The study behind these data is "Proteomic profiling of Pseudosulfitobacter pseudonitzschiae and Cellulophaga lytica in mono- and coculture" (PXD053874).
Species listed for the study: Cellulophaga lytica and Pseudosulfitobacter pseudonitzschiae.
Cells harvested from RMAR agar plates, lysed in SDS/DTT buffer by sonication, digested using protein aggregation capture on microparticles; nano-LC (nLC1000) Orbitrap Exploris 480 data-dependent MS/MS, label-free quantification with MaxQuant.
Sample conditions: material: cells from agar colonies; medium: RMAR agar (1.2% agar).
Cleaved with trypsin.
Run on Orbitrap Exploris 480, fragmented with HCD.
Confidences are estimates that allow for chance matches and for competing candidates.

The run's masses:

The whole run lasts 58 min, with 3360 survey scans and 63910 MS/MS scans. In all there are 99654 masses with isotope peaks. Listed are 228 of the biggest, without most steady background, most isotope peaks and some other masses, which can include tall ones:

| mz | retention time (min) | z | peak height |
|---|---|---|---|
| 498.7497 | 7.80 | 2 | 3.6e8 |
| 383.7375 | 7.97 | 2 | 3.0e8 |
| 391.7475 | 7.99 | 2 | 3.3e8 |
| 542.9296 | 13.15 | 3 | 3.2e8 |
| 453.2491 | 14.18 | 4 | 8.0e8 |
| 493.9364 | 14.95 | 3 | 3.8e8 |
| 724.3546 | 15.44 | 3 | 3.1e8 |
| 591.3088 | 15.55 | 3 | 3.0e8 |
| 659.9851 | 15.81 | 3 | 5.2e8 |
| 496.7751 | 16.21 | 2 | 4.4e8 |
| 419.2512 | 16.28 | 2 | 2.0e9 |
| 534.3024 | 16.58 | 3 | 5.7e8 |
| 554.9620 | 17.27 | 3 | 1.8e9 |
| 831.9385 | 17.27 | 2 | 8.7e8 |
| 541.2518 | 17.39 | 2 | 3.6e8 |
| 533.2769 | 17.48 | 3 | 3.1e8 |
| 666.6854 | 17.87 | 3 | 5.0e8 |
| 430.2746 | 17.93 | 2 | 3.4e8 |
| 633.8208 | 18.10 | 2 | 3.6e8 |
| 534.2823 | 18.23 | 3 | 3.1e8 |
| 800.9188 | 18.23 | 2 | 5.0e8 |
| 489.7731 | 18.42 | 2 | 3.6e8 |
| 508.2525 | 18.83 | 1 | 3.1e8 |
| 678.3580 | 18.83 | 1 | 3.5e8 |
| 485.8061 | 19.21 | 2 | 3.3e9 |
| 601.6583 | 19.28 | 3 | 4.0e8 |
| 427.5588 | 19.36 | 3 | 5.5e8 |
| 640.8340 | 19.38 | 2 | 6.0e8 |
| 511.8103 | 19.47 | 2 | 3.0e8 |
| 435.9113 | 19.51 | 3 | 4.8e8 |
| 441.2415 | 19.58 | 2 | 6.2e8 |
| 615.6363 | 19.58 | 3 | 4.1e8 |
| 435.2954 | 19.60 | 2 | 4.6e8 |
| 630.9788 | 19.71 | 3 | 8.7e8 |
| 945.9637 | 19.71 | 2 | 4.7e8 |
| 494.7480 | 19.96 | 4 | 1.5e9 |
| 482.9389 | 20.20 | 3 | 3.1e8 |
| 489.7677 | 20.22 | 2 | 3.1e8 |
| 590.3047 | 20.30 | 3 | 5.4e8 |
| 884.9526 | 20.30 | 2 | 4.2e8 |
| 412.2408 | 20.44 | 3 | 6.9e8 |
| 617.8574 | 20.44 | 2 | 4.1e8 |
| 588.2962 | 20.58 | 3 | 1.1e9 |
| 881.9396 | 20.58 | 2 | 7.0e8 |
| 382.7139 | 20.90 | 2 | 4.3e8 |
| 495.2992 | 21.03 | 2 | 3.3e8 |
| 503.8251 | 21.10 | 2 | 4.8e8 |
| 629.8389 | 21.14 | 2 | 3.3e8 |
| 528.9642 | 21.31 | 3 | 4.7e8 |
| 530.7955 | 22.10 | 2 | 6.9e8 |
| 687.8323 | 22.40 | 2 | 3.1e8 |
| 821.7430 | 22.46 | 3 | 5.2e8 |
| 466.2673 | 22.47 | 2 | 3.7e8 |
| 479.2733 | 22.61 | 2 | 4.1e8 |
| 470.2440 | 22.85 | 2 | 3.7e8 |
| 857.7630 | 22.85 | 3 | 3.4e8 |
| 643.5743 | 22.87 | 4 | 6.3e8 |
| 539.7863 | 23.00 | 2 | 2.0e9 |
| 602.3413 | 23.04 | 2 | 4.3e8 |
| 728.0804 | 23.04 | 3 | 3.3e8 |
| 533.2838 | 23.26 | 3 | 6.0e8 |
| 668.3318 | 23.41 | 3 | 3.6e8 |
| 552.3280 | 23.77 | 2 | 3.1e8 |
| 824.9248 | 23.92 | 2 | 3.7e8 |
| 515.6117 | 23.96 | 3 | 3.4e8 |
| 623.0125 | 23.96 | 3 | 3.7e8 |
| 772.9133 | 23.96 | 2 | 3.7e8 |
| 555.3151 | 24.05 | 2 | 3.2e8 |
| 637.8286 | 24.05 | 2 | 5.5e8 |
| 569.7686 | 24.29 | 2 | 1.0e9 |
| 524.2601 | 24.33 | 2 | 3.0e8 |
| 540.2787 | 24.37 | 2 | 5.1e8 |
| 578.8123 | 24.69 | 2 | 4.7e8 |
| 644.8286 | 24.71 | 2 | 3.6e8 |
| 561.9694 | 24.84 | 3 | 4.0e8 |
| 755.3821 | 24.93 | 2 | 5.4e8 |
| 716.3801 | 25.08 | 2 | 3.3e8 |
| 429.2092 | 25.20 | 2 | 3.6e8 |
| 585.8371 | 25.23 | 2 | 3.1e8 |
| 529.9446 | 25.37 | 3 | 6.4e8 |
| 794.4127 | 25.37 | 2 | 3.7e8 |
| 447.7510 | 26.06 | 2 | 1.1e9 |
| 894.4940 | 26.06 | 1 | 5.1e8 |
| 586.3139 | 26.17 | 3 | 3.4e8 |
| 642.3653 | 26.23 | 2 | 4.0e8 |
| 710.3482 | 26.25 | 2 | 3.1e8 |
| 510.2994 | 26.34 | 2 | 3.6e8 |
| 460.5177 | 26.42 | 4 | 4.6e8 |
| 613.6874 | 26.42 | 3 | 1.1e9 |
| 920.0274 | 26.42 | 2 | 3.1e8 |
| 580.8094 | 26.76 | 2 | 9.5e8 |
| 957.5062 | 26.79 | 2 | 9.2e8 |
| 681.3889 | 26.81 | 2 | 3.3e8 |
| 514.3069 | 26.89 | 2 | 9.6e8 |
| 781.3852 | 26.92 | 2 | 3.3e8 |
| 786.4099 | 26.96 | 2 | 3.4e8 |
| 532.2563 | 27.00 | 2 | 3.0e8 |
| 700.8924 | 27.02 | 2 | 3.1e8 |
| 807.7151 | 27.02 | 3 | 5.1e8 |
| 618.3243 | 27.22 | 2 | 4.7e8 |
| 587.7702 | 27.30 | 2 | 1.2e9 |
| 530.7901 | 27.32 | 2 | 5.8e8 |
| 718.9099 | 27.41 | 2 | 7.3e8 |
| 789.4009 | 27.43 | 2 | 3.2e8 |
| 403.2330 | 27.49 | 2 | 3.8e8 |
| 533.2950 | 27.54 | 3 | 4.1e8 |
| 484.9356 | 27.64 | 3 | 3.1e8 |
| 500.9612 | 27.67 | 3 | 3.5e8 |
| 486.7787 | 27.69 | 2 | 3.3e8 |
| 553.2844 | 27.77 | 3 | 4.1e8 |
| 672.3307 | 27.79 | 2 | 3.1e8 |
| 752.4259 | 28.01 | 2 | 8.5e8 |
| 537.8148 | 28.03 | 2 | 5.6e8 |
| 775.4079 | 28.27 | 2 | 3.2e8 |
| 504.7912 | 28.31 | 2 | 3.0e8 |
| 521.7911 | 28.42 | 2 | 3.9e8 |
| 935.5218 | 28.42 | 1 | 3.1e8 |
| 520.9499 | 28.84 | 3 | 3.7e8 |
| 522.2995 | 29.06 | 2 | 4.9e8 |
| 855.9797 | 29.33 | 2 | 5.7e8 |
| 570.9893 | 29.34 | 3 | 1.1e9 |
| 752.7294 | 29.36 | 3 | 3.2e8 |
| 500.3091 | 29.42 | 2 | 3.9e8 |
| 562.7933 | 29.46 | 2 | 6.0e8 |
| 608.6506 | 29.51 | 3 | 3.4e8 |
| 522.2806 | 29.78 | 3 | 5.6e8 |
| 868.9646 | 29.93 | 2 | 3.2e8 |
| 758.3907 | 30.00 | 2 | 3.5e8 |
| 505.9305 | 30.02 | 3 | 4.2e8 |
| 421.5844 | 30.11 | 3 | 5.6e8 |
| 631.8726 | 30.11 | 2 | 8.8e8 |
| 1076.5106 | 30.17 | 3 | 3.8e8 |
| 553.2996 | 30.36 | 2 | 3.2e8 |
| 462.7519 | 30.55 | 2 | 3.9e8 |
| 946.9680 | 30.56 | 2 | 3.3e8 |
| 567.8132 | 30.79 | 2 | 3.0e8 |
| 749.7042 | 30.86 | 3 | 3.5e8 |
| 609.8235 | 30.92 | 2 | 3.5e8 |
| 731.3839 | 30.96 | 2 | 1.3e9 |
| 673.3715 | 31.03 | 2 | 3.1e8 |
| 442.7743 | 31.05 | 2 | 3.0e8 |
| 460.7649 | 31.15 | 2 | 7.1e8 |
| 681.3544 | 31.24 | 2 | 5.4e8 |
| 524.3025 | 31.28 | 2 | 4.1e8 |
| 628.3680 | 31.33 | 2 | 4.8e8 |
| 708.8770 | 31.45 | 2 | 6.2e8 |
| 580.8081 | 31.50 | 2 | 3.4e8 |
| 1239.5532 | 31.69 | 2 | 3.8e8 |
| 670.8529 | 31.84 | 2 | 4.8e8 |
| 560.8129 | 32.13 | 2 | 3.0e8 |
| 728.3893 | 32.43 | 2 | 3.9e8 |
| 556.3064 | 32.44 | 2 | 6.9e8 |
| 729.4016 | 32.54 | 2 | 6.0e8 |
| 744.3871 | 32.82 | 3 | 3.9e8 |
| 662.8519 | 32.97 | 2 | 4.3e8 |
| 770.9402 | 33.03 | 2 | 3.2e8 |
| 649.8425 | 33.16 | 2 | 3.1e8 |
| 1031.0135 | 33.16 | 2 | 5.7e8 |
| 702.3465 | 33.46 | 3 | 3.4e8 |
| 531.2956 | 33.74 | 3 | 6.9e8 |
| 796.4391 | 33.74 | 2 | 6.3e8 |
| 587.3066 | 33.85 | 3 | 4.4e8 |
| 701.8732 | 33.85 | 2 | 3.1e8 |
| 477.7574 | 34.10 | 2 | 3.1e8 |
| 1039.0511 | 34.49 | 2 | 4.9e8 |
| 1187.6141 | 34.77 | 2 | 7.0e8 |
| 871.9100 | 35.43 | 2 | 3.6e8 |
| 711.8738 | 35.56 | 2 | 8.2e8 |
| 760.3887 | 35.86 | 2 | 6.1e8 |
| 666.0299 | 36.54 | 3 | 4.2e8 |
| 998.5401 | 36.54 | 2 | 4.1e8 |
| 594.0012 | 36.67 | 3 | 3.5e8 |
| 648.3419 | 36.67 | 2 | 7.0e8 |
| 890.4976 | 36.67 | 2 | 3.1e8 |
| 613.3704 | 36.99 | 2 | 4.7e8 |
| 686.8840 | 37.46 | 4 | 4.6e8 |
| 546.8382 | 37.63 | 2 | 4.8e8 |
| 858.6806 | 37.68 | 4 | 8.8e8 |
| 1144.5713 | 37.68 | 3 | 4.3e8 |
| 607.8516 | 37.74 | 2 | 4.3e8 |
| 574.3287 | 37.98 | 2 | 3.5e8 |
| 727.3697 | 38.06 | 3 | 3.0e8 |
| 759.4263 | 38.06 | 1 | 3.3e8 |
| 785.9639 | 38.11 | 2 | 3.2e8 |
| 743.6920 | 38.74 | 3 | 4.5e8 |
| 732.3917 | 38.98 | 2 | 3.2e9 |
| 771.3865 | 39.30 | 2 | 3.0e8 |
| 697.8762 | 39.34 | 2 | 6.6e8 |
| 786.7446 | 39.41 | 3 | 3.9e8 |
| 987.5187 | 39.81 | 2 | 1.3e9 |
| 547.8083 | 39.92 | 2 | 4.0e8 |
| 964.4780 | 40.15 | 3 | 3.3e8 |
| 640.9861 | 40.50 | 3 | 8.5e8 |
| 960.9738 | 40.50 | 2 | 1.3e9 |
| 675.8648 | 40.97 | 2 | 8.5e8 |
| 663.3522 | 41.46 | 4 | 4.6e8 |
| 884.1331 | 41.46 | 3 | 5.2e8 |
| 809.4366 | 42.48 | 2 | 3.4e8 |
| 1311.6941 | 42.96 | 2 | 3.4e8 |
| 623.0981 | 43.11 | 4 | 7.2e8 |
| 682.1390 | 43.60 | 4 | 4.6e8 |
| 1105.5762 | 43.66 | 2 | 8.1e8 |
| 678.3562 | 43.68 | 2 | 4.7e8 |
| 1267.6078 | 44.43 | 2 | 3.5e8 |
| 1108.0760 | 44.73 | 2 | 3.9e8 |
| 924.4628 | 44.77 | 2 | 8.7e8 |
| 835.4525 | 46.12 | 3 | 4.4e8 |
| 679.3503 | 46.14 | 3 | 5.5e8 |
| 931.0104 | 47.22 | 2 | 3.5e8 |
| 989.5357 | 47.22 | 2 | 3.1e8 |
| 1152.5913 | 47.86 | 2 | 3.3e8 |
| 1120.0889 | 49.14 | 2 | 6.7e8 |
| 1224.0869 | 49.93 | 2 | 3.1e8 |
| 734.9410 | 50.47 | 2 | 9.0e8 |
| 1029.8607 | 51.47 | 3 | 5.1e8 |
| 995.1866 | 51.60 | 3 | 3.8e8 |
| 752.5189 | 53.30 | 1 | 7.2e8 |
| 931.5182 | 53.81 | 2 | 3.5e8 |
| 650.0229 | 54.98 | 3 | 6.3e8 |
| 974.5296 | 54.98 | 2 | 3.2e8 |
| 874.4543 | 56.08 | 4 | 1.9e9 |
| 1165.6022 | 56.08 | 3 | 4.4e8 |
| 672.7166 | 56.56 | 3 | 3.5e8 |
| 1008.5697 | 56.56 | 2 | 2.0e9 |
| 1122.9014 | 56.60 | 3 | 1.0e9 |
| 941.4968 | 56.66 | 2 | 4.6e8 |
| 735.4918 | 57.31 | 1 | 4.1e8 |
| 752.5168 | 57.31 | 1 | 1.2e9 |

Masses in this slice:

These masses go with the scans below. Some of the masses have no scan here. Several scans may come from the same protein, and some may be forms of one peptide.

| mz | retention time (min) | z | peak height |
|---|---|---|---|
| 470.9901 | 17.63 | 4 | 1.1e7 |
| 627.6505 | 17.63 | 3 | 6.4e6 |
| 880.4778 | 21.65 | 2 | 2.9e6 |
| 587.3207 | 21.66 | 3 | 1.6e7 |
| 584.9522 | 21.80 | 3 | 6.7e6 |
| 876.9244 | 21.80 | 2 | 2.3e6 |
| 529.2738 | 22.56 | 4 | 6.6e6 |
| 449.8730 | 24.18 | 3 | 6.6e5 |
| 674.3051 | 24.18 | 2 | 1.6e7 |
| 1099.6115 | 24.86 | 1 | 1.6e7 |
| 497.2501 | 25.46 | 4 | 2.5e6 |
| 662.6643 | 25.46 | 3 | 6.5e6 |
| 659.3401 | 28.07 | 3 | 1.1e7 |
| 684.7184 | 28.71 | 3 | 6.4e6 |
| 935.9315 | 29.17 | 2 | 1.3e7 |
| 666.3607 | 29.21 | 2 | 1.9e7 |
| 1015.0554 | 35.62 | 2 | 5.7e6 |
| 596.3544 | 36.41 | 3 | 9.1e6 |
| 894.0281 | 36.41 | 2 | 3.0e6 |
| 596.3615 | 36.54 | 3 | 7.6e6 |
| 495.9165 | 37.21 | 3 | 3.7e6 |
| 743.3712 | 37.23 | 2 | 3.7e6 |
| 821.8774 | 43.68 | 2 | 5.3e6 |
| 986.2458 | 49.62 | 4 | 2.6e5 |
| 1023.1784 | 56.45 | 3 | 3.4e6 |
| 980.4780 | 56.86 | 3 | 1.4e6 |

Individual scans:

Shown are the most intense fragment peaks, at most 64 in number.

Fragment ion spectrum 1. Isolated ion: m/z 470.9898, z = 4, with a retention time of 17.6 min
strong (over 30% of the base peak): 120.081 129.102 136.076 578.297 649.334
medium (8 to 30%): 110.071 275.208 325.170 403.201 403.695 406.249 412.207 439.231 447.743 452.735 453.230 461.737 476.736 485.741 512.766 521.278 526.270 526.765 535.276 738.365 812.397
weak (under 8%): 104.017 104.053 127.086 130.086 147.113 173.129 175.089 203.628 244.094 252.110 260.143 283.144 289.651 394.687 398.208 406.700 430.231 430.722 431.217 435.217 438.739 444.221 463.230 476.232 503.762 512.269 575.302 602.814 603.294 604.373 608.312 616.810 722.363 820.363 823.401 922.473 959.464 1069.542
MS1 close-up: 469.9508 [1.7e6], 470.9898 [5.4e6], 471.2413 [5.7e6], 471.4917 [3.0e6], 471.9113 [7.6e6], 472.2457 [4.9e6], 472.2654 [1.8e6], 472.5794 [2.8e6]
First choice: HNKIDNTVFYAGDMKK (0.99)
From: RNA methyltransferase, TrmA family (Celly_0231, F0RH28)
Annotation:
immonium M 104.053
immonium H 110.071
immonium F 120.081
y1-H2O+ 129.102
y1-NH3+ 130.086
immonium Y 136.076
y1+ 147.113
y3++ 203.628
int AGD 244.094
b2+ 252.110
int MK 260.143
y2+ 275.208
y5++ 289.651
y6++ 325.170
b7-H2O++ 403.201
b7-NH3++ 403.695
y3+ 406.249
y7++ 406.700
b7++ 412.207
b11+++ 435.217
b8-H2O++ 452.735
b8-NH3++ 453.230
b8++ 461.737
y4+ 521.278
b9-H2O++ 526.270
b9-NH3++ 526.765
b9++ 535.276
y5+ 578.297
b5+ 608.312
b10++ 616.810
y6+ 649.334
b6+ 722.363
y7+ 812.397
b7+ 823.401
b8+ 922.473
y8+ 959.464
b9+ 1069.542

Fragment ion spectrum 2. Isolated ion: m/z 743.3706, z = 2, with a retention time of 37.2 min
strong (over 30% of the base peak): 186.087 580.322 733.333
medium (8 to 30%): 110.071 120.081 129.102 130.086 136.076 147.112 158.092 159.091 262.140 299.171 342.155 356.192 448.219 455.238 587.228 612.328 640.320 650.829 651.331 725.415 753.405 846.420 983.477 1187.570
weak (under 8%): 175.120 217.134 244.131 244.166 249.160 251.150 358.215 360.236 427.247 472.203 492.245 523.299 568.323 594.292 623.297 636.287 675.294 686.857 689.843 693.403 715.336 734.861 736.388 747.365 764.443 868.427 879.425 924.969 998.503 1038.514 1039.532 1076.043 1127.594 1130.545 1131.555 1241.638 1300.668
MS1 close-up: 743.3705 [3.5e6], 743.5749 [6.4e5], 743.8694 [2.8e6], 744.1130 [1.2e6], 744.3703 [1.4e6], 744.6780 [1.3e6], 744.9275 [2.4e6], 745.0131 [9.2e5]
First choice: NALGFHIPGMWDK (0.99)
From: RNA methyltransferase, TrmA family (Celly_0231, F0RH28)
Annotation:
immonium H 110.071
immonium F 120.081
y1-H2O+ 129.102
y1-NH3+ 130.086
y1+ 147.112
a2+ 158.092
immonium W 159.091
b2+ 186.087
y2-H2O+ 244.131
int HI 251.150
y2+ 262.140
b3+ 299.171
int GFH 342.155
b4+ 356.192
y3+ 448.219
int LGFH 455.238
int PGMW 472.203
y8++ 492.245
int PGMWD 587.228
y10++ 594.292
a6+ 612.328
b6-NH3+ 623.297
y5+ 636.287
b6+ 640.320
y11++ 650.829
y11++ isotope 651.331
y6+ 733.333
precursor-NH3++ 734.861
b7+ 753.405
y7+ 846.420
y8+ 983.477
b10+ 1038.514
y9+ 1130.545
y9+ isotope 1131.555
y10+ 1187.570

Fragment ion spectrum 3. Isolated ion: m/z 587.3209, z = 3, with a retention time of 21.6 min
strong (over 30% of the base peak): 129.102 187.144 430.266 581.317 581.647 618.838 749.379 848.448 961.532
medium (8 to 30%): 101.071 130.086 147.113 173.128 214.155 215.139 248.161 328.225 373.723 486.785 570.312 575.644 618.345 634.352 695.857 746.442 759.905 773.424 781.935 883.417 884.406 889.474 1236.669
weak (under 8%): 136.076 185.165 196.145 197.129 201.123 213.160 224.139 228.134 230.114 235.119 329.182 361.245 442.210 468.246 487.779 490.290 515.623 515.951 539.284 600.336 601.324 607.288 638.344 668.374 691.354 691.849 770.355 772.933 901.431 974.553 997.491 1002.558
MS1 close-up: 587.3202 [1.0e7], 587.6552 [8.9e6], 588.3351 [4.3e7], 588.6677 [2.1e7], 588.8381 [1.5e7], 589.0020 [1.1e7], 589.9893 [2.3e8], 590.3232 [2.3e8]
First choice: QLKDATEDIKQEITK (0.99)
From: Sec-independent protein translocase protein TatA (tatA, F0RAP2)
Annotation:
a1+ 101.071
y1-H2O+ 129.102
y1-NH3+ 130.086
y1+ 147.113
int IT-CO 187.144
int IT-H2O 197.129
a2+ 214.155
int IT 215.139
b2-H2O+ 224.139
y2+ 248.161
b6++ 329.182
y3+ 361.245
y6++ 373.723
y7++ 430.266
b8-H2O++ 442.210
b4-NH3+ 468.246
y8++ 487.779
y4+ 490.290
b5-NH3+ 539.284
precursor-H2O+++ 581.317
precursor-NH3+++ 581.647
y5-H2O+ 600.336
y5-NH3+ 601.324
y5+ 618.345
y11++ 638.344
b12-H2O++ 691.354
b12-NH3++ 691.849
y12++ 695.857
y6+ 746.442
y13++ 759.905
b8-H2O+ 883.417
b8-NH3+ 884.406
b8+ 901.431
y8+ 974.553
b9-NH3+ 997.491

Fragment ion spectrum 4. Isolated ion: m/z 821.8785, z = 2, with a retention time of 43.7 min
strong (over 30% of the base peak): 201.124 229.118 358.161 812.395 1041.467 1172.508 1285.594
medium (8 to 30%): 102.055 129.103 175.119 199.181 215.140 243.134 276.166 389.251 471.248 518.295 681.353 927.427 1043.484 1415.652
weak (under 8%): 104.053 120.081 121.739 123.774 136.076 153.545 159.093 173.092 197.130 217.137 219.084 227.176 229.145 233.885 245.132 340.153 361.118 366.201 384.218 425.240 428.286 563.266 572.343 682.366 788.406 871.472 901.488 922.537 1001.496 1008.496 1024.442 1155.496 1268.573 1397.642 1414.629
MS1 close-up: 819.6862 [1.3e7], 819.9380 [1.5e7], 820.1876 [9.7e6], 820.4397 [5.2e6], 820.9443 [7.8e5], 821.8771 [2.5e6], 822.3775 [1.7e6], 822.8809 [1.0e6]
First choice: DLELMNDMYEITR (0.99)
From: RNA methyltransferase, TrmA family (Celly_0231, F0RH28)
Annotation:
immonium E 102.055
immonium M 104.053
immonium Y 136.076
y1+ 175.119
int IT-H2O 197.130
a2+ 201.124
int IT 215.140
int LM-CO 217.137
b2+ 229.118
int LE 243.134
int LM 245.132
y2+ 276.166
b3-H2O+ 340.153
b3+ 358.161
int MND 361.118
y3+ 389.251
b4+ 471.248
y4+ 518.295
y5+ 681.353
y6+ 812.395
y7+ 927.427
y8-NH3+ 1024.442
y8+ 1041.467
y9-NH3+ 1155.496
y9+ 1172.508
y10-NH3+ 1268.573
y10+ 1285.594
y11+ 1414.629

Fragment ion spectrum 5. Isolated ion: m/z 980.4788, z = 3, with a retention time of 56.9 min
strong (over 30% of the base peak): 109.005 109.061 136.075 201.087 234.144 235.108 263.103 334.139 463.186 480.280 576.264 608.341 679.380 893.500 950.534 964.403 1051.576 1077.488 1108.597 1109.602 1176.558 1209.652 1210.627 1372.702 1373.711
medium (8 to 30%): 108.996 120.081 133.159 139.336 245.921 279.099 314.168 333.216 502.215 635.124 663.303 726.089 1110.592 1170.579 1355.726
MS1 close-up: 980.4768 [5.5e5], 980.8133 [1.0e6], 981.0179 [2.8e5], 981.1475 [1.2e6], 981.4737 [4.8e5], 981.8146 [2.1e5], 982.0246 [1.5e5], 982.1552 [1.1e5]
First choice: DFAELSGDELVYDLYTGTGTIAQFVSK (0.99)
From: RNA methyltransferase, TrmA family (Celly_0231, F0RH28)
Annotation:
y2-NH3++ 109.061
immonium F 120.081
immonium Y 136.075
int AE 201.087
y2+ 234.144
a2+ 235.108
b2+ 263.103
int YD 279.099
y3+ 333.216
b3+ 334.139
b4+ 463.186
y4+ 480.280
b5+ 576.264
y5+ 608.341
b6+ 663.303
y6+ 679.380
y8+ 893.500
y9+ 950.534
b9+ 964.403
y10+ 1051.576
b10+ 1077.488
y11+ 1108.597
y11+ isotope 1109.602
b11+ 1176.558
y12+ 1209.652
y13+ 1372.702
y13+ isotope 1373.711

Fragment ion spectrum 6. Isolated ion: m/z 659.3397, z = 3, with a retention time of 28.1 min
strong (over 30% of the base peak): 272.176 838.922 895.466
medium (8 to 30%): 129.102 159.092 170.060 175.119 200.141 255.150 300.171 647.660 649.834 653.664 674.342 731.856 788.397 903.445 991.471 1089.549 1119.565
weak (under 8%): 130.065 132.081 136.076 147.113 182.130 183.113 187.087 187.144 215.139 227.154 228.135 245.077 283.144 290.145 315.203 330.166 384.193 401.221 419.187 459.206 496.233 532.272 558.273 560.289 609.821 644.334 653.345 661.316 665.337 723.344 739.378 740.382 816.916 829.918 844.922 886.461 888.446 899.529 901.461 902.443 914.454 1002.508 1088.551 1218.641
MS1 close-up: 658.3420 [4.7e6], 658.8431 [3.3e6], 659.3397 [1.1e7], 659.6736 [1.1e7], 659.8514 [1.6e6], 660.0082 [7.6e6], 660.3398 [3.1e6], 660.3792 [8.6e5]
First choice: WLTLDEVKSDKEIEDR (0.99)
From: RNA methyltransferase, TrmA family (Celly_0231, F0RH28)
Annotation:
immonium W 159.092
y1+ 175.119
int LT-CO 187.144
int LT 215.139
int DE 245.077
a2+ 272.176
y2+ 290.145
b2+ 300.171
int VKS 315.203
int TLD 330.166
b3+ 401.221
y3+ 419.187
int TLDE 459.206
y8++ 496.233
y4+ 532.272
y9++ 560.289
y10++ 609.821
b11-NH3++ 649.834
precursor-NH3+++ 653.664
y5+ 661.316
y11-H2O++ 665.337
y11++ 674.342
y12-NH3++ 723.344
y12++ 731.856
y13++ 788.397
y14-H2O++ 829.918
y14++ 838.922
y15-H2O++ 886.461
y15++ 895.466
y8+ 991.471
y9+ 1119.565
y10+ 1218.641

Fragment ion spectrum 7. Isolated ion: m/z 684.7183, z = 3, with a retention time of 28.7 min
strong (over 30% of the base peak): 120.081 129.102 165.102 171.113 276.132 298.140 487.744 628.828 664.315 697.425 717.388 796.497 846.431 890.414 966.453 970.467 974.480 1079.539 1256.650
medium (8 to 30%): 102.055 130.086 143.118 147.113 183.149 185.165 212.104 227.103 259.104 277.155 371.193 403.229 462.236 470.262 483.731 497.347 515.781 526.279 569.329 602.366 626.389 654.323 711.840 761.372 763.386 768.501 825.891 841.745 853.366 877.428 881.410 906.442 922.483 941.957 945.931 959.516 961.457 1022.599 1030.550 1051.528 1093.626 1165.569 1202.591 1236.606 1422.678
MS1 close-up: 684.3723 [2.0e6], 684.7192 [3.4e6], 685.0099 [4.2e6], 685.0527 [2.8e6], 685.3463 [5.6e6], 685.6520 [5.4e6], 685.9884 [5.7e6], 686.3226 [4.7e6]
First choice: KVVGIEAVPEAIEDAKANAK (0.99)
From: RNA methyltransferase, TrmA family (Celly_0231, F0RH28)
Annotation:
immonium E 102.055
y1-H2O+ 129.102
y1-NH3+ 130.086
y1+ 147.113
int PEA 298.140
y4+ 403.229
b5+ 497.347
y10++ 515.781
y6+ 602.366
b6+ 626.389
y12++ 628.828
b7+ 697.425
y7+ 717.388
a8+ 768.501
b8+ 796.497
y8+ 846.431
y9+ 959.516
y10+ 1030.550
b11+ 1093.626
y12+ 1256.650
Looks chimeric with: LGAEELTHDIPNVSEEATK (3+, m/z 685.01): b2+ 171.113, b4+ 371.193, y6+ 664.315, y7+ 763.386, y8+ 877.428, b9+ 966.453, y9+ 974.480, b10+ 1079.539, y11+ 1202.591

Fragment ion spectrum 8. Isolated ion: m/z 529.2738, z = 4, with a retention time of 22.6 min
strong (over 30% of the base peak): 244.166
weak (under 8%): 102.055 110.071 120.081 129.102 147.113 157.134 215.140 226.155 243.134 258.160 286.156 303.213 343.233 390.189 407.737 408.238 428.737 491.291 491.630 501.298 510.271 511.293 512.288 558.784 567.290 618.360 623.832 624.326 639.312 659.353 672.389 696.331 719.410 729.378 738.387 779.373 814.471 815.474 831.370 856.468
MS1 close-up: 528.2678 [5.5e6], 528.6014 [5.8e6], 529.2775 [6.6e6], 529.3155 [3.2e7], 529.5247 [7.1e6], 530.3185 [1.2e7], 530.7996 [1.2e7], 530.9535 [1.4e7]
First choice: KAYFEGTAINYHTLSDKR (0.99)
From: RNA methyltransferase, TrmA family (Celly_0231, F0RH28)
Annotation:
immonium E 102.055
immonium H 110.071
immonium F 120.081
y7+++ 286.156
y2+ 303.213
b7-H2O++ 390.189
y7++ 428.737
b4+ 510.271
y9-NH3++ 558.784
y9++ 567.290
y5+ 618.360
y10++ 623.832
b5+ 639.312
y11++ 659.353
b6+ 696.331
y6+ 719.410
y13-H2O++ 729.378
y13++ 738.387
b7-H2O+ 779.373
y7+ 856.468

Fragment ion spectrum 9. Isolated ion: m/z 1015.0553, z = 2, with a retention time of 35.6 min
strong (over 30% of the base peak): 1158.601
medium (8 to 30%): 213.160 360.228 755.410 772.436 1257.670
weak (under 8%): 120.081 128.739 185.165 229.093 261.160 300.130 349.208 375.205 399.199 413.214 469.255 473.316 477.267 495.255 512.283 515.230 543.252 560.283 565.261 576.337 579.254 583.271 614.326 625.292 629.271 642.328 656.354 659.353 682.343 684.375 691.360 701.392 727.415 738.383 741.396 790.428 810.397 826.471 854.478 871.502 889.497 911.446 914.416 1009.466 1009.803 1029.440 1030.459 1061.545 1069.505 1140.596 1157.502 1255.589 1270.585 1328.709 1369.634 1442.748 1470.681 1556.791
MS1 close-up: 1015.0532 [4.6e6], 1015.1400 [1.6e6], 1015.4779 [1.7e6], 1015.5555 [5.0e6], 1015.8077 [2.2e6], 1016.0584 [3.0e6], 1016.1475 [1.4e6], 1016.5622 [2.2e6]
First choice: VIFLNNAVPGDVVDVQTTK (0.99)
From: RNA methyltransferase, TrmA family (Celly_0231, F0RH28)
Annotation:
immonium F 120.081
a2+ 185.165
b2+ 213.160
int NN 229.093
int IF 261.160
int NNA 300.130
y3+ 349.208
b3+ 360.228
int FLN 375.205
int NNAV 399.199
int LNNA 413.214
b4+ 473.316
y4+ 477.267
y5+ 576.337
int PGDVVD 583.271
b6-NH3+ 684.375
y6+ 691.360
b6+ 701.392
b7-NH3+ 755.410
b7+ 772.436
y7+ 790.428
b8-NH3+ 854.478
b8+ 871.502
y8+ 889.497
y10+ 1061.545
b11+ 1140.596
y11+ 1158.601
y12+ 1257.670
y13+ 1328.709
y14+ 1442.748
y15+ 1556.791

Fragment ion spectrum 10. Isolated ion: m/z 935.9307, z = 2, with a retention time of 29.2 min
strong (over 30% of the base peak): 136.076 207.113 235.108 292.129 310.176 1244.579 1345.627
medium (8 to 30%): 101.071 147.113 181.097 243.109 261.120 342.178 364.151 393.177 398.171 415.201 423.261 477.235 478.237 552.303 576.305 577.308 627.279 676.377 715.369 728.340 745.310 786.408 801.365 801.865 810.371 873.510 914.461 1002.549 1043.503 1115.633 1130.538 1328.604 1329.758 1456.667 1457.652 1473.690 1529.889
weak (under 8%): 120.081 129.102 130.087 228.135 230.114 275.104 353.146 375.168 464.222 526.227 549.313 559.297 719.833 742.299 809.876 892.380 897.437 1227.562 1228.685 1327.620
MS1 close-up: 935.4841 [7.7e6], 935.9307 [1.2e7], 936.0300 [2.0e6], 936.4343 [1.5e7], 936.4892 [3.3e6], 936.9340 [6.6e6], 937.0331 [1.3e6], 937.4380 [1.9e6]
First choice: SFYQTNSEQAYELYK (0.99)
From: RNA methyltransferase, TrmA family (Celly_0231, F0RH28)
Annotation:
immonium Q 101.071
immonium F 120.081
y1-H2O+ 129.102
y1-NH3+ 130.087
immonium Y 136.076
y1+ 147.113
a2+ 207.113
int QT 230.114
b2+ 235.108
int YQ 292.129
y2+ 310.176
int AYE 364.151
int YQT-H2O 375.168
int YQT 393.177
b3+ 398.171
y3+ 423.261
int AYEL 477.235
b4+ 526.227
y4+ 552.303
b5+ 627.279
y5+ 715.369
y12-H2O++ 728.340
y6+ 786.408
y13-H2O++ 809.876
y13-NH3++ 810.371
y7-NH3+ 897.437
y7+ 914.461
y8+ 1043.503
y9+ 1130.538
y10-NH3+ 1227.562
y10+ 1244.579
y11-H2O+ 1327.620
y11-NH3+ 1328.604
y11+ 1345.627
y12-NH3+ 1456.667
y12+ 1473.690

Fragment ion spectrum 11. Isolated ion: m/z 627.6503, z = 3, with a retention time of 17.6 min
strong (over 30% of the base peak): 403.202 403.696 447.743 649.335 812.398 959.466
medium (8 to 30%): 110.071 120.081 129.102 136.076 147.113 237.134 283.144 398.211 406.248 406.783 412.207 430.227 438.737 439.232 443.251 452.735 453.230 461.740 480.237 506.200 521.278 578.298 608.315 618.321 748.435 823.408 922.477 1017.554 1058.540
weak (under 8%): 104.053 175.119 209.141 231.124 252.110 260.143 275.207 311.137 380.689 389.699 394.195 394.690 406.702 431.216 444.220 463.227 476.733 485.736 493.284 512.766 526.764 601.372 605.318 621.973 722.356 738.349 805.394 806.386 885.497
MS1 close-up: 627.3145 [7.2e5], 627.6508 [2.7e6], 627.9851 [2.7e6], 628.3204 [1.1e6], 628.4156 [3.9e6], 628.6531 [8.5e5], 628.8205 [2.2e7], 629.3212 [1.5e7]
The same neutral mass as scan 1, at another charge and at about the same time. The peaks in common include scan 1's y2+, y3+, y4+, y5+, y6+, y7+, y7++ and y8+.
First choice: HNKIDNTVFYAGDMKK (0.99)
From: RNA methyltransferase, TrmA family (Celly_0231, F0RH28)
Annotation:
immonium M 104.053
immonium H 110.071
immonium F 120.081
y1-H2O+ 129.102
immonium Y 136.076
y1+ 147.113
b2+ 252.110
int MK 260.143
y2+ 275.207
int FY-CO 283.144
int FY 311.137
b7-H2O++ 403.202
b7-NH3++ 403.696
y3+ 406.248
y7++ 406.702
b7++ 412.207
b8-H2O++ 452.735
b8-NH3++ 453.230
b8++ 461.740
y8++ 480.237
b4+ 493.284
y4+ 521.278
b9-NH3++ 526.764
y5+ 578.298
b5+ 608.315
precursor-NH3+++ 621.973
y6+ 649.335
b6+ 722.356
b13++ 738.349
b7-H2O+ 805.394
b7-NH3+ 806.386
y7+ 812.398
b7+ 823.408
b8+ 922.477
y8+ 959.466
y9+ 1058.540

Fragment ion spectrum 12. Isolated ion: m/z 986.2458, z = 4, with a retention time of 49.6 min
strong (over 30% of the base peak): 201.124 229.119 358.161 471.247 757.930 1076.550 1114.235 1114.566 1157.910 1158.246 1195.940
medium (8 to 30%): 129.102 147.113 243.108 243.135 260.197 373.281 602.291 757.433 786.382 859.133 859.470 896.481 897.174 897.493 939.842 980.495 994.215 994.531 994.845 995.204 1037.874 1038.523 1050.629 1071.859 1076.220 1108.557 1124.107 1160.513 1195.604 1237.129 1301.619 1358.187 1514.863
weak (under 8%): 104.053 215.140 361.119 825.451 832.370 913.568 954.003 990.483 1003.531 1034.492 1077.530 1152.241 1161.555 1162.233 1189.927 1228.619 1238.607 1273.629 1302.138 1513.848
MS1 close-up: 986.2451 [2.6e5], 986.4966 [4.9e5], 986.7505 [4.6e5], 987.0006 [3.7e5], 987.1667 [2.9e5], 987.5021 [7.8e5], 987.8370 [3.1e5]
Against scan 4, the neutral mass is about 2299.21 Da heavier. Recurring here: scan 4's b2+, b3+ and b4+.
First choice: DLELMNDMYEITRLQAVDMFPQTHHVENVVLLK (0.99)
From: RNA methyltransferase, TrmA family (Celly_0231, F0RH28)
Annotation:
immonium M 104.053
y1-H2O+ 129.102
y1+ 147.113
a2+ 201.124
int IT 215.140
b2+ 229.119
int LE 243.135
y2+ 260.197
b3+ 358.161
int MND 361.119
y3+ 373.281
b4+ 471.247
b5+ 602.291
y13++ 757.433
y13++ isotope 757.930
y21+++ 825.451
y22+++ 859.133
y22+++ isotope 859.470
y15++ 896.481
y8+ 913.568
y24+++ 939.842
y16++ 954.003
y17-H2O++ 994.531
y17++ 1003.531
y26+++ 1037.874
y9+ 1050.629
y27+++ 1076.220
y27+++ isotope 1076.550
y28+++ 1114.235
y28+++ isotope 1114.566
y29+++ 1157.910
y29+++ isotope 1158.246
y30+++ 1195.604
y30+++ isotope 1195.940
y13+ 1513.848
y13+ isotope 1514.863

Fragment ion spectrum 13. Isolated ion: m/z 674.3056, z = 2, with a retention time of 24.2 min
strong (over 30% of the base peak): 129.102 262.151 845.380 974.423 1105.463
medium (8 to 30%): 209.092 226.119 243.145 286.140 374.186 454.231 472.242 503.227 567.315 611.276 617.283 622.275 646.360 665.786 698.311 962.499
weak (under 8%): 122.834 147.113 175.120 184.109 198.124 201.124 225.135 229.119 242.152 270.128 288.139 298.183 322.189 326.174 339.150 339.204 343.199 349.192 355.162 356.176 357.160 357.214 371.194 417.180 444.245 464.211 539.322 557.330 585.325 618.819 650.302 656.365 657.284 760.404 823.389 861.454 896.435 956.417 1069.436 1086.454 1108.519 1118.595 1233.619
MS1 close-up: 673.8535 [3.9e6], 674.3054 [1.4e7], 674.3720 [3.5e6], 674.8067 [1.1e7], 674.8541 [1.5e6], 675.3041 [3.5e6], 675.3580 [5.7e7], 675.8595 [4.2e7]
First choice: NKMEFSFSDSR (0.99)
From: RNA methyltransferase, TrmA family (Celly_0231, F0RH28)
Annotation:
y1+ 175.120
b2-H2O+ 225.135
b2-NH3+ 226.119
b2+ 243.145
y2+ 262.151
b3-H2O+ 356.176
b3-NH3+ 357.160
b3+ 374.186
y4+ 464.211
b4+ 503.227
y5+ 611.276
y10++ 617.283
b5+ 650.302
precursor-NH3++ 665.786
y6+ 698.311
y7+ 845.380
y8-H2O+ 956.417
y8+ 974.423
b9-NH3+ 1069.436
b9+ 1086.454
y9+ 1105.463

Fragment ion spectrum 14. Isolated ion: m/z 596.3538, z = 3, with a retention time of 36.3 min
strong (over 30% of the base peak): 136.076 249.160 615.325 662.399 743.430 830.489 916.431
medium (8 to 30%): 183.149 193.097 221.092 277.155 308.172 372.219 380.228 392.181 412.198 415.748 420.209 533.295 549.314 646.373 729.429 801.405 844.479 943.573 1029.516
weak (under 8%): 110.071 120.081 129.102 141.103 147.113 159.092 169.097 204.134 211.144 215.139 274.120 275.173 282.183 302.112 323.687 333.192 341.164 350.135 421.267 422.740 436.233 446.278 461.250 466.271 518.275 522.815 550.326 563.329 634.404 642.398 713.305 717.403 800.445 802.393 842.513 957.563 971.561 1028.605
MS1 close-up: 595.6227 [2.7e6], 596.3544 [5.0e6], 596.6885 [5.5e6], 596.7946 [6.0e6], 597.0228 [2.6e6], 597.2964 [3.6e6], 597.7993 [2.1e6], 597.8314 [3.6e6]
First choice: IGHLQLPAITPILGSEK (0.99)
From: RNA methyltransferase, TrmA family (Celly_0231, F0RH28)
Annotation:
immonium H 110.071
y1-H2O+ 129.102
y1+ 147.113
int LPA 282.183
b3+ 308.172
y7++ 372.219
b7++ 380.228
b8++ 415.748
y4+ 420.209
y8++ 422.740
int GHLQ 436.233
b10++ 522.815
y5+ 533.295
b5+ 549.314
y11++ 563.329
a6+ 634.404
y6+ 646.373
b6+ 662.399
y7+ 743.430
b8+ 830.489
y8+ 844.479
b9+ 943.573
y9+ 957.563
y10+ 1028.605

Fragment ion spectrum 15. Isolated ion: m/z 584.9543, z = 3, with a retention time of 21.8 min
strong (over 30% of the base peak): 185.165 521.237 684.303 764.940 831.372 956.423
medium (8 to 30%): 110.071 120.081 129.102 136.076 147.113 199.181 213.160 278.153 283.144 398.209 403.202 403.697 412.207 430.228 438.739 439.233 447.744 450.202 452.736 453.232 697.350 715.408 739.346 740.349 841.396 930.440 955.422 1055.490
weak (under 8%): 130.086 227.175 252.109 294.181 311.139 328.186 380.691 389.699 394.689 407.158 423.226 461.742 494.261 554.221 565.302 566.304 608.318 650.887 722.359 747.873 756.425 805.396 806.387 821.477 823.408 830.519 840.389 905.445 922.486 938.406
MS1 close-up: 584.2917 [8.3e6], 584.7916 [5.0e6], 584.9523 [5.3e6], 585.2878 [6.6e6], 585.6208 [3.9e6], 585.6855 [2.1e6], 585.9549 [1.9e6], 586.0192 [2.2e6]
Compared with scan 11, the neutral mass is about 128.09 Da lighter. Recurring here: scan 11's b2+, b5+, b6+, b7+, b7++, b8++ and y1+. Moved by the same mass: that scan's y3+ to 278.153 (y2+ here), y5+ to 450.202 (y4+ here), y6+ to 521.237 (y5+ here), y7+ to 684.303 (y6+ here), y8+ to 831.372 (y7+ here).
First choice: HNKIDNTVFYAGDMK (0.99)
From: RNA methyltransferase, TrmA family (Celly_0231, F0RH28)
Annotation:
immonium H 110.071
immonium F 120.081
y1-H2O+ 129.102
y1-NH3+ 130.086
immonium Y 136.076
y1+ 147.113
b2+ 252.109
y2+ 278.153
int FY-CO 283.144
int FY 311.139
b7-H2O++ 403.202
b7-NH3++ 403.697
int YAGD 407.158
b7++ 412.207
y4+ 450.202
b8-H2O++ 452.736
b8-NH3++ 453.232
b8++ 461.742
y5+ 521.237
b5+ 608.318
y6+ 684.303
b6+ 722.359
b7-H2O+ 805.396
b7-NH3+ 806.387
b7+ 823.408
y7+ 831.372
b8-NH3+ 905.445
y8+ 930.440

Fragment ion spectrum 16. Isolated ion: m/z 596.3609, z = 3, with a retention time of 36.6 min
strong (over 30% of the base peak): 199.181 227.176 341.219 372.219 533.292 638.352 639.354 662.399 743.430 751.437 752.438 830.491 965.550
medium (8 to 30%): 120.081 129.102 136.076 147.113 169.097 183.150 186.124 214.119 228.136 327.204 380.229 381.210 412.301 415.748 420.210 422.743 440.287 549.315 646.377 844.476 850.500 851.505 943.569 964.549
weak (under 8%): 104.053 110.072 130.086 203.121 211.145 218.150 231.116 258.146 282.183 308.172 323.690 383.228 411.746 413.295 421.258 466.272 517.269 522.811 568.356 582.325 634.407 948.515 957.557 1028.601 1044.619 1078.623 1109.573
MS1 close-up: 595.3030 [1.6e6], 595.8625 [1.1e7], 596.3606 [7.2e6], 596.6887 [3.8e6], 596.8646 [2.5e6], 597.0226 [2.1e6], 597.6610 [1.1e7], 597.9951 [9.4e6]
Same precursor as scan 14 and at about the same time. Recurring here: that scan's y5+, y6+, y7+, y7++, y8+, y8++, y9+ and y10+.
First choice: IGHLQLPAITPILGSEK (0.90)
From: RNA methyltransferase, TrmA family (Celly_0231, F0RH28)
Annotation:
immonium H 110.072
y1-H2O+ 129.102
y1-NH3+ 130.086
y1+ 147.113
y2-H2O+ 258.146
int LPA 282.183
b3+ 308.172
y6++ 323.690
y7++ 372.219
b7++ 380.229
int PAIT 383.228
b8++ 415.748
y4+ 420.210
b4+ 421.258
y8++ 422.743
b10++ 522.811
y5+ 533.292
b5+ 549.315
a6+ 634.407
y6+ 646.377
b6+ 662.399
y7+ 743.430
b8+ 830.491
y8+ 844.476
b9+ 943.569
y9+ 957.557
y10+ 1028.601
b10+ 1044.619

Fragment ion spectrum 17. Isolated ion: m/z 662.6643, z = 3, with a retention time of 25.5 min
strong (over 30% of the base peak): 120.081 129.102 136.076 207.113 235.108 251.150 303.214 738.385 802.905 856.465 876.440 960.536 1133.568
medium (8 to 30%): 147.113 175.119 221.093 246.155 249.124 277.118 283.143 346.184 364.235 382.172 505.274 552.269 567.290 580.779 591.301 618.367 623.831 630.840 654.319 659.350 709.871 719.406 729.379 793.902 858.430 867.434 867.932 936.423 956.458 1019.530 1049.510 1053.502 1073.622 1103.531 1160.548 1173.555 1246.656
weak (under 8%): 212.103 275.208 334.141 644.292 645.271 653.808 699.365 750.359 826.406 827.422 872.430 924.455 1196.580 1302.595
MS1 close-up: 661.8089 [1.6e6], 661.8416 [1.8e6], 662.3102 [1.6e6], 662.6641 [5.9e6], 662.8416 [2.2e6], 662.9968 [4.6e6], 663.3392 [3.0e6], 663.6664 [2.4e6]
Relative to scan 8, the neutral mass is about 128.10 Da lighter. Shared peaks include that scan's y2+, y6+, y7+, y9++, y10++, y11++ and y13++.
First choice: AYFEGTAINYHTLSDKR (0.99)
From: RNA methyltransferase, TrmA family (Celly_0231, F0RH28)
Annotation:
immonium F 120.081
immonium Y 136.076
y1+ 175.119
a2+ 207.113
b2+ 235.108
int FE-CO 249.124
int FE 277.118
y2+ 303.214
int FEG 334.141
y4+ 505.274
y9++ 567.290
y10++ 623.831
y11++ 659.350
y12++ 709.871
y6+ 719.406
y13-H2O++ 729.379
y13++ 738.385
y14-H2O++ 793.902
y14++ 802.905
y7+ 856.465
y15-H2O++ 867.434
y15-NH3++ 867.932
y15++ 876.440
y8+ 1019.530
y9+ 1133.568
y10+ 1246.656

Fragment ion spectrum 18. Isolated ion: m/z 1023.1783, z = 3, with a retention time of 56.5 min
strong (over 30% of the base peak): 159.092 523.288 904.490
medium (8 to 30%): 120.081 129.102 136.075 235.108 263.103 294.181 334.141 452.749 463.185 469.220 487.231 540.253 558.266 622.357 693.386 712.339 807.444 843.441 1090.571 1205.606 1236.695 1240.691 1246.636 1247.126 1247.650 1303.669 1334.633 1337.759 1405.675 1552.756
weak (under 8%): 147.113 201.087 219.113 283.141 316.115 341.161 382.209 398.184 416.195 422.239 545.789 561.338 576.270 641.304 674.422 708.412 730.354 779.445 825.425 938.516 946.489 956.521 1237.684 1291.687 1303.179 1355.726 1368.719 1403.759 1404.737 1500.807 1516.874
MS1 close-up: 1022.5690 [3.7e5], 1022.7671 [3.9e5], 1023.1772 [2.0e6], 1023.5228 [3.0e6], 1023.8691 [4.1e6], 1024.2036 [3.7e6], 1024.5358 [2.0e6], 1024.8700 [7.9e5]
Against scan 5, this peptide measures about 128.10 Da heavier. Shared peaks include scan 5's b2+, b3+, b4+ and b5+. Shifted by that mass: scan 5's y11+ to 1236.695 (y12+ here), y12+ to 1337.759 (y13+ here), y13+ to 1500.807 (y14+ here).
First choice: DFAELSGDELVYDLYTGTGTIAQFVSKK (0.90)
From: RNA methyltransferase, TrmA family (Celly_0231, F0RH28)
Annotation:
immonium F 120.081
y1-H2O+ 129.102
immonium Y 136.075
y1+ 147.113
a2+ 235.108
b2+ 263.103
b3+ 334.141
b4+ 463.185
b5-H2O+ 558.266
b5+ 576.270
y15++ 807.444
y17++ 946.489
y12+ 1236.695
y23++ 1246.636
y24++ 1303.179
y13+ 1337.759
y14+ 1500.807

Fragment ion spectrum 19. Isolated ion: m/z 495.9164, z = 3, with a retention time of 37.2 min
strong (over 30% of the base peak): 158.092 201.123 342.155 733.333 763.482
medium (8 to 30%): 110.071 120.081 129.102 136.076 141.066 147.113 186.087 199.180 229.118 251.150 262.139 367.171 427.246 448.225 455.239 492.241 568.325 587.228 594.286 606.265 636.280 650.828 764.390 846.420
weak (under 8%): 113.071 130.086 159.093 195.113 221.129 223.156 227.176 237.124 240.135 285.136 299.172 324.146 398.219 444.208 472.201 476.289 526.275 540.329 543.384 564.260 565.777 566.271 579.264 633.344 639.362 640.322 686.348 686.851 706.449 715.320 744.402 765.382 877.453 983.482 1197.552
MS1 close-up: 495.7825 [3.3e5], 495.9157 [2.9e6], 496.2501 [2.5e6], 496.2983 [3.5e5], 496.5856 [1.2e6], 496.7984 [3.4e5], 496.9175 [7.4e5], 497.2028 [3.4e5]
The same neutral mass as scan 2, at another charge and at about the same time. Recurring here: that scan's y3+, y5+, y6+, y7+, y8+, y8++, y10++ and y11++.
First choice: NALGFHIPGMWDK (0.99)
From: RNA methyltransferase, TrmA family (Celly_0231, F0RH28)
Annotation:
immonium H 110.071
immonium F 120.081
y1-H2O+ 129.102
y1-NH3+ 130.086
y1+ 147.113
a2+ 158.092
immonium W 159.093
b2+ 186.087
int HI-CO 223.156
int HI 251.150
y2+ 262.139
int FH 285.136
b3+ 299.172
int GFH 342.155
y6++ 367.171
int FHI 398.219
y3+ 448.225
int LGFH 455.239
int PGMW 472.201
y8++ 492.241
y9++ 565.777
y4+ 579.264
int PGMWD 587.228
y10++ 594.286
y5+ 636.280
b6+ 640.322
y11++ 650.828
y12++ 686.348
y12++ isotope 686.851
y6-H2O+ 715.320
y6+ 733.333
y7+ 846.420
y8+ 983.482

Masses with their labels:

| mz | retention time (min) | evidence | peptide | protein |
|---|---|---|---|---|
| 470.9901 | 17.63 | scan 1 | HNKIDNTVFYAGDMKK | RNA methyltransferase, TrmA family (F0RH28) |
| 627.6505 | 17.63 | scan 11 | HNKIDNTVFYAGDMKK | RNA methyltransferase, TrmA family (F0RH28) |
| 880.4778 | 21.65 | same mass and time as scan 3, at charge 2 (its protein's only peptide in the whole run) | QLKDATEDIKQEITK | tatA (rests on one peptide) |
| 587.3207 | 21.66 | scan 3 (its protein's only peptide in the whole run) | QLKDATEDIKQEITK | tatA (rests on one peptide) |
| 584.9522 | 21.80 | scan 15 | HNKIDNTVFYAGDMK | RNA methyltransferase, TrmA family (F0RH28) |
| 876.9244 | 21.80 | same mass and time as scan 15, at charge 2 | HNKIDNTVFYAGDMK | RNA methyltransferase, TrmA family (F0RH28) |
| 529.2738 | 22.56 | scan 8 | KAYFEGTAINYHTLSDKR | RNA methyltransferase, TrmA family (F0RH28) |
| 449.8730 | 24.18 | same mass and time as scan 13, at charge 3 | NKMEFSFSDSR | RNA methyltransferase, TrmA family (F0RH28) |
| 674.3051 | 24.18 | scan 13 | NKMEFSFSDSR | RNA methyltransferase, TrmA family (F0RH28) |
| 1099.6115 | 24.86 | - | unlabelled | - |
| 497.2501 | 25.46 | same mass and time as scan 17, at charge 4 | AYFEGTAINYHTLSDKR | RNA methyltransferase, TrmA family (F0RH28) |
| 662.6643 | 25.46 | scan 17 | AYFEGTAINYHTLSDKR | RNA methyltransferase, TrmA family (F0RH28) |
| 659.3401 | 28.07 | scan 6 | WLTLDEVKSDKEIEDR | RNA methyltransferase, TrmA family (F0RH28) |
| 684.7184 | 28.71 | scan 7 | KVVGIEAVPEAIEDAKANAK | RNA methyltransferase, TrmA family (F0RH28) |
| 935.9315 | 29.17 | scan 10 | SFYQTNSEQAYELYK | RNA methyltransferase, TrmA family (F0RH28) |
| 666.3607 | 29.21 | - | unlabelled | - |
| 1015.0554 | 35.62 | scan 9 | VIFLNNAVPGDVVDVQTTK | RNA methyltransferase, TrmA family (F0RH28) |
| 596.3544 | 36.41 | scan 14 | IGHLQLPAITPILGSEK | RNA methyltransferase, TrmA family (F0RH28) |
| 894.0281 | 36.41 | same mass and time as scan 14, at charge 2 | IGHLQLPAITPILGSEK | RNA methyltransferase, TrmA family (F0RH28) |
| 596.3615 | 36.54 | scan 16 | IGHLQLPAITPILGSEK | RNA methyltransferase, TrmA family (F0RH28) |
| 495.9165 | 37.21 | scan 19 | NALGFHIPGMWDK | RNA methyltransferase, TrmA family (F0RH28) |
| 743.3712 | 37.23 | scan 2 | NALGFHIPGMWDK | RNA methyltransferase, TrmA family (F0RH28) |
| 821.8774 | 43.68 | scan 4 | DLELMNDMYEITR | RNA methyltransferase, TrmA family (F0RH28) |
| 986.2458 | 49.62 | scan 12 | DLELMNDMYEITRLQAVDMFPQTHHVENVVLLK | RNA methyltransferase, TrmA family (F0RH28) |
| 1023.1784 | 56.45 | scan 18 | DFAELSGDELVYDLYTGTGTIAQFVSKK | RNA methyltransferase, TrmA family (F0RH28) |
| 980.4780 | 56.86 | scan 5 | DFAELSGDELVYDLYTGTGTIAQFVSK | RNA methyltransferase, TrmA family (F0RH28) |

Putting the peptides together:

- Scans 1, 2, 4, 5, 6, 7, 8, 9, 10, 11, 12, 13, 14, 15, 16, 17, 18 and 19: 15 peptides of RNA methyltransferase, TrmA family (Celly_0231, F0RH28). These scans cover residues 33-51, 54-71, 110-126, 132-171, 298-312, 316-343, 346-381 and 435-467 of its 470 residues.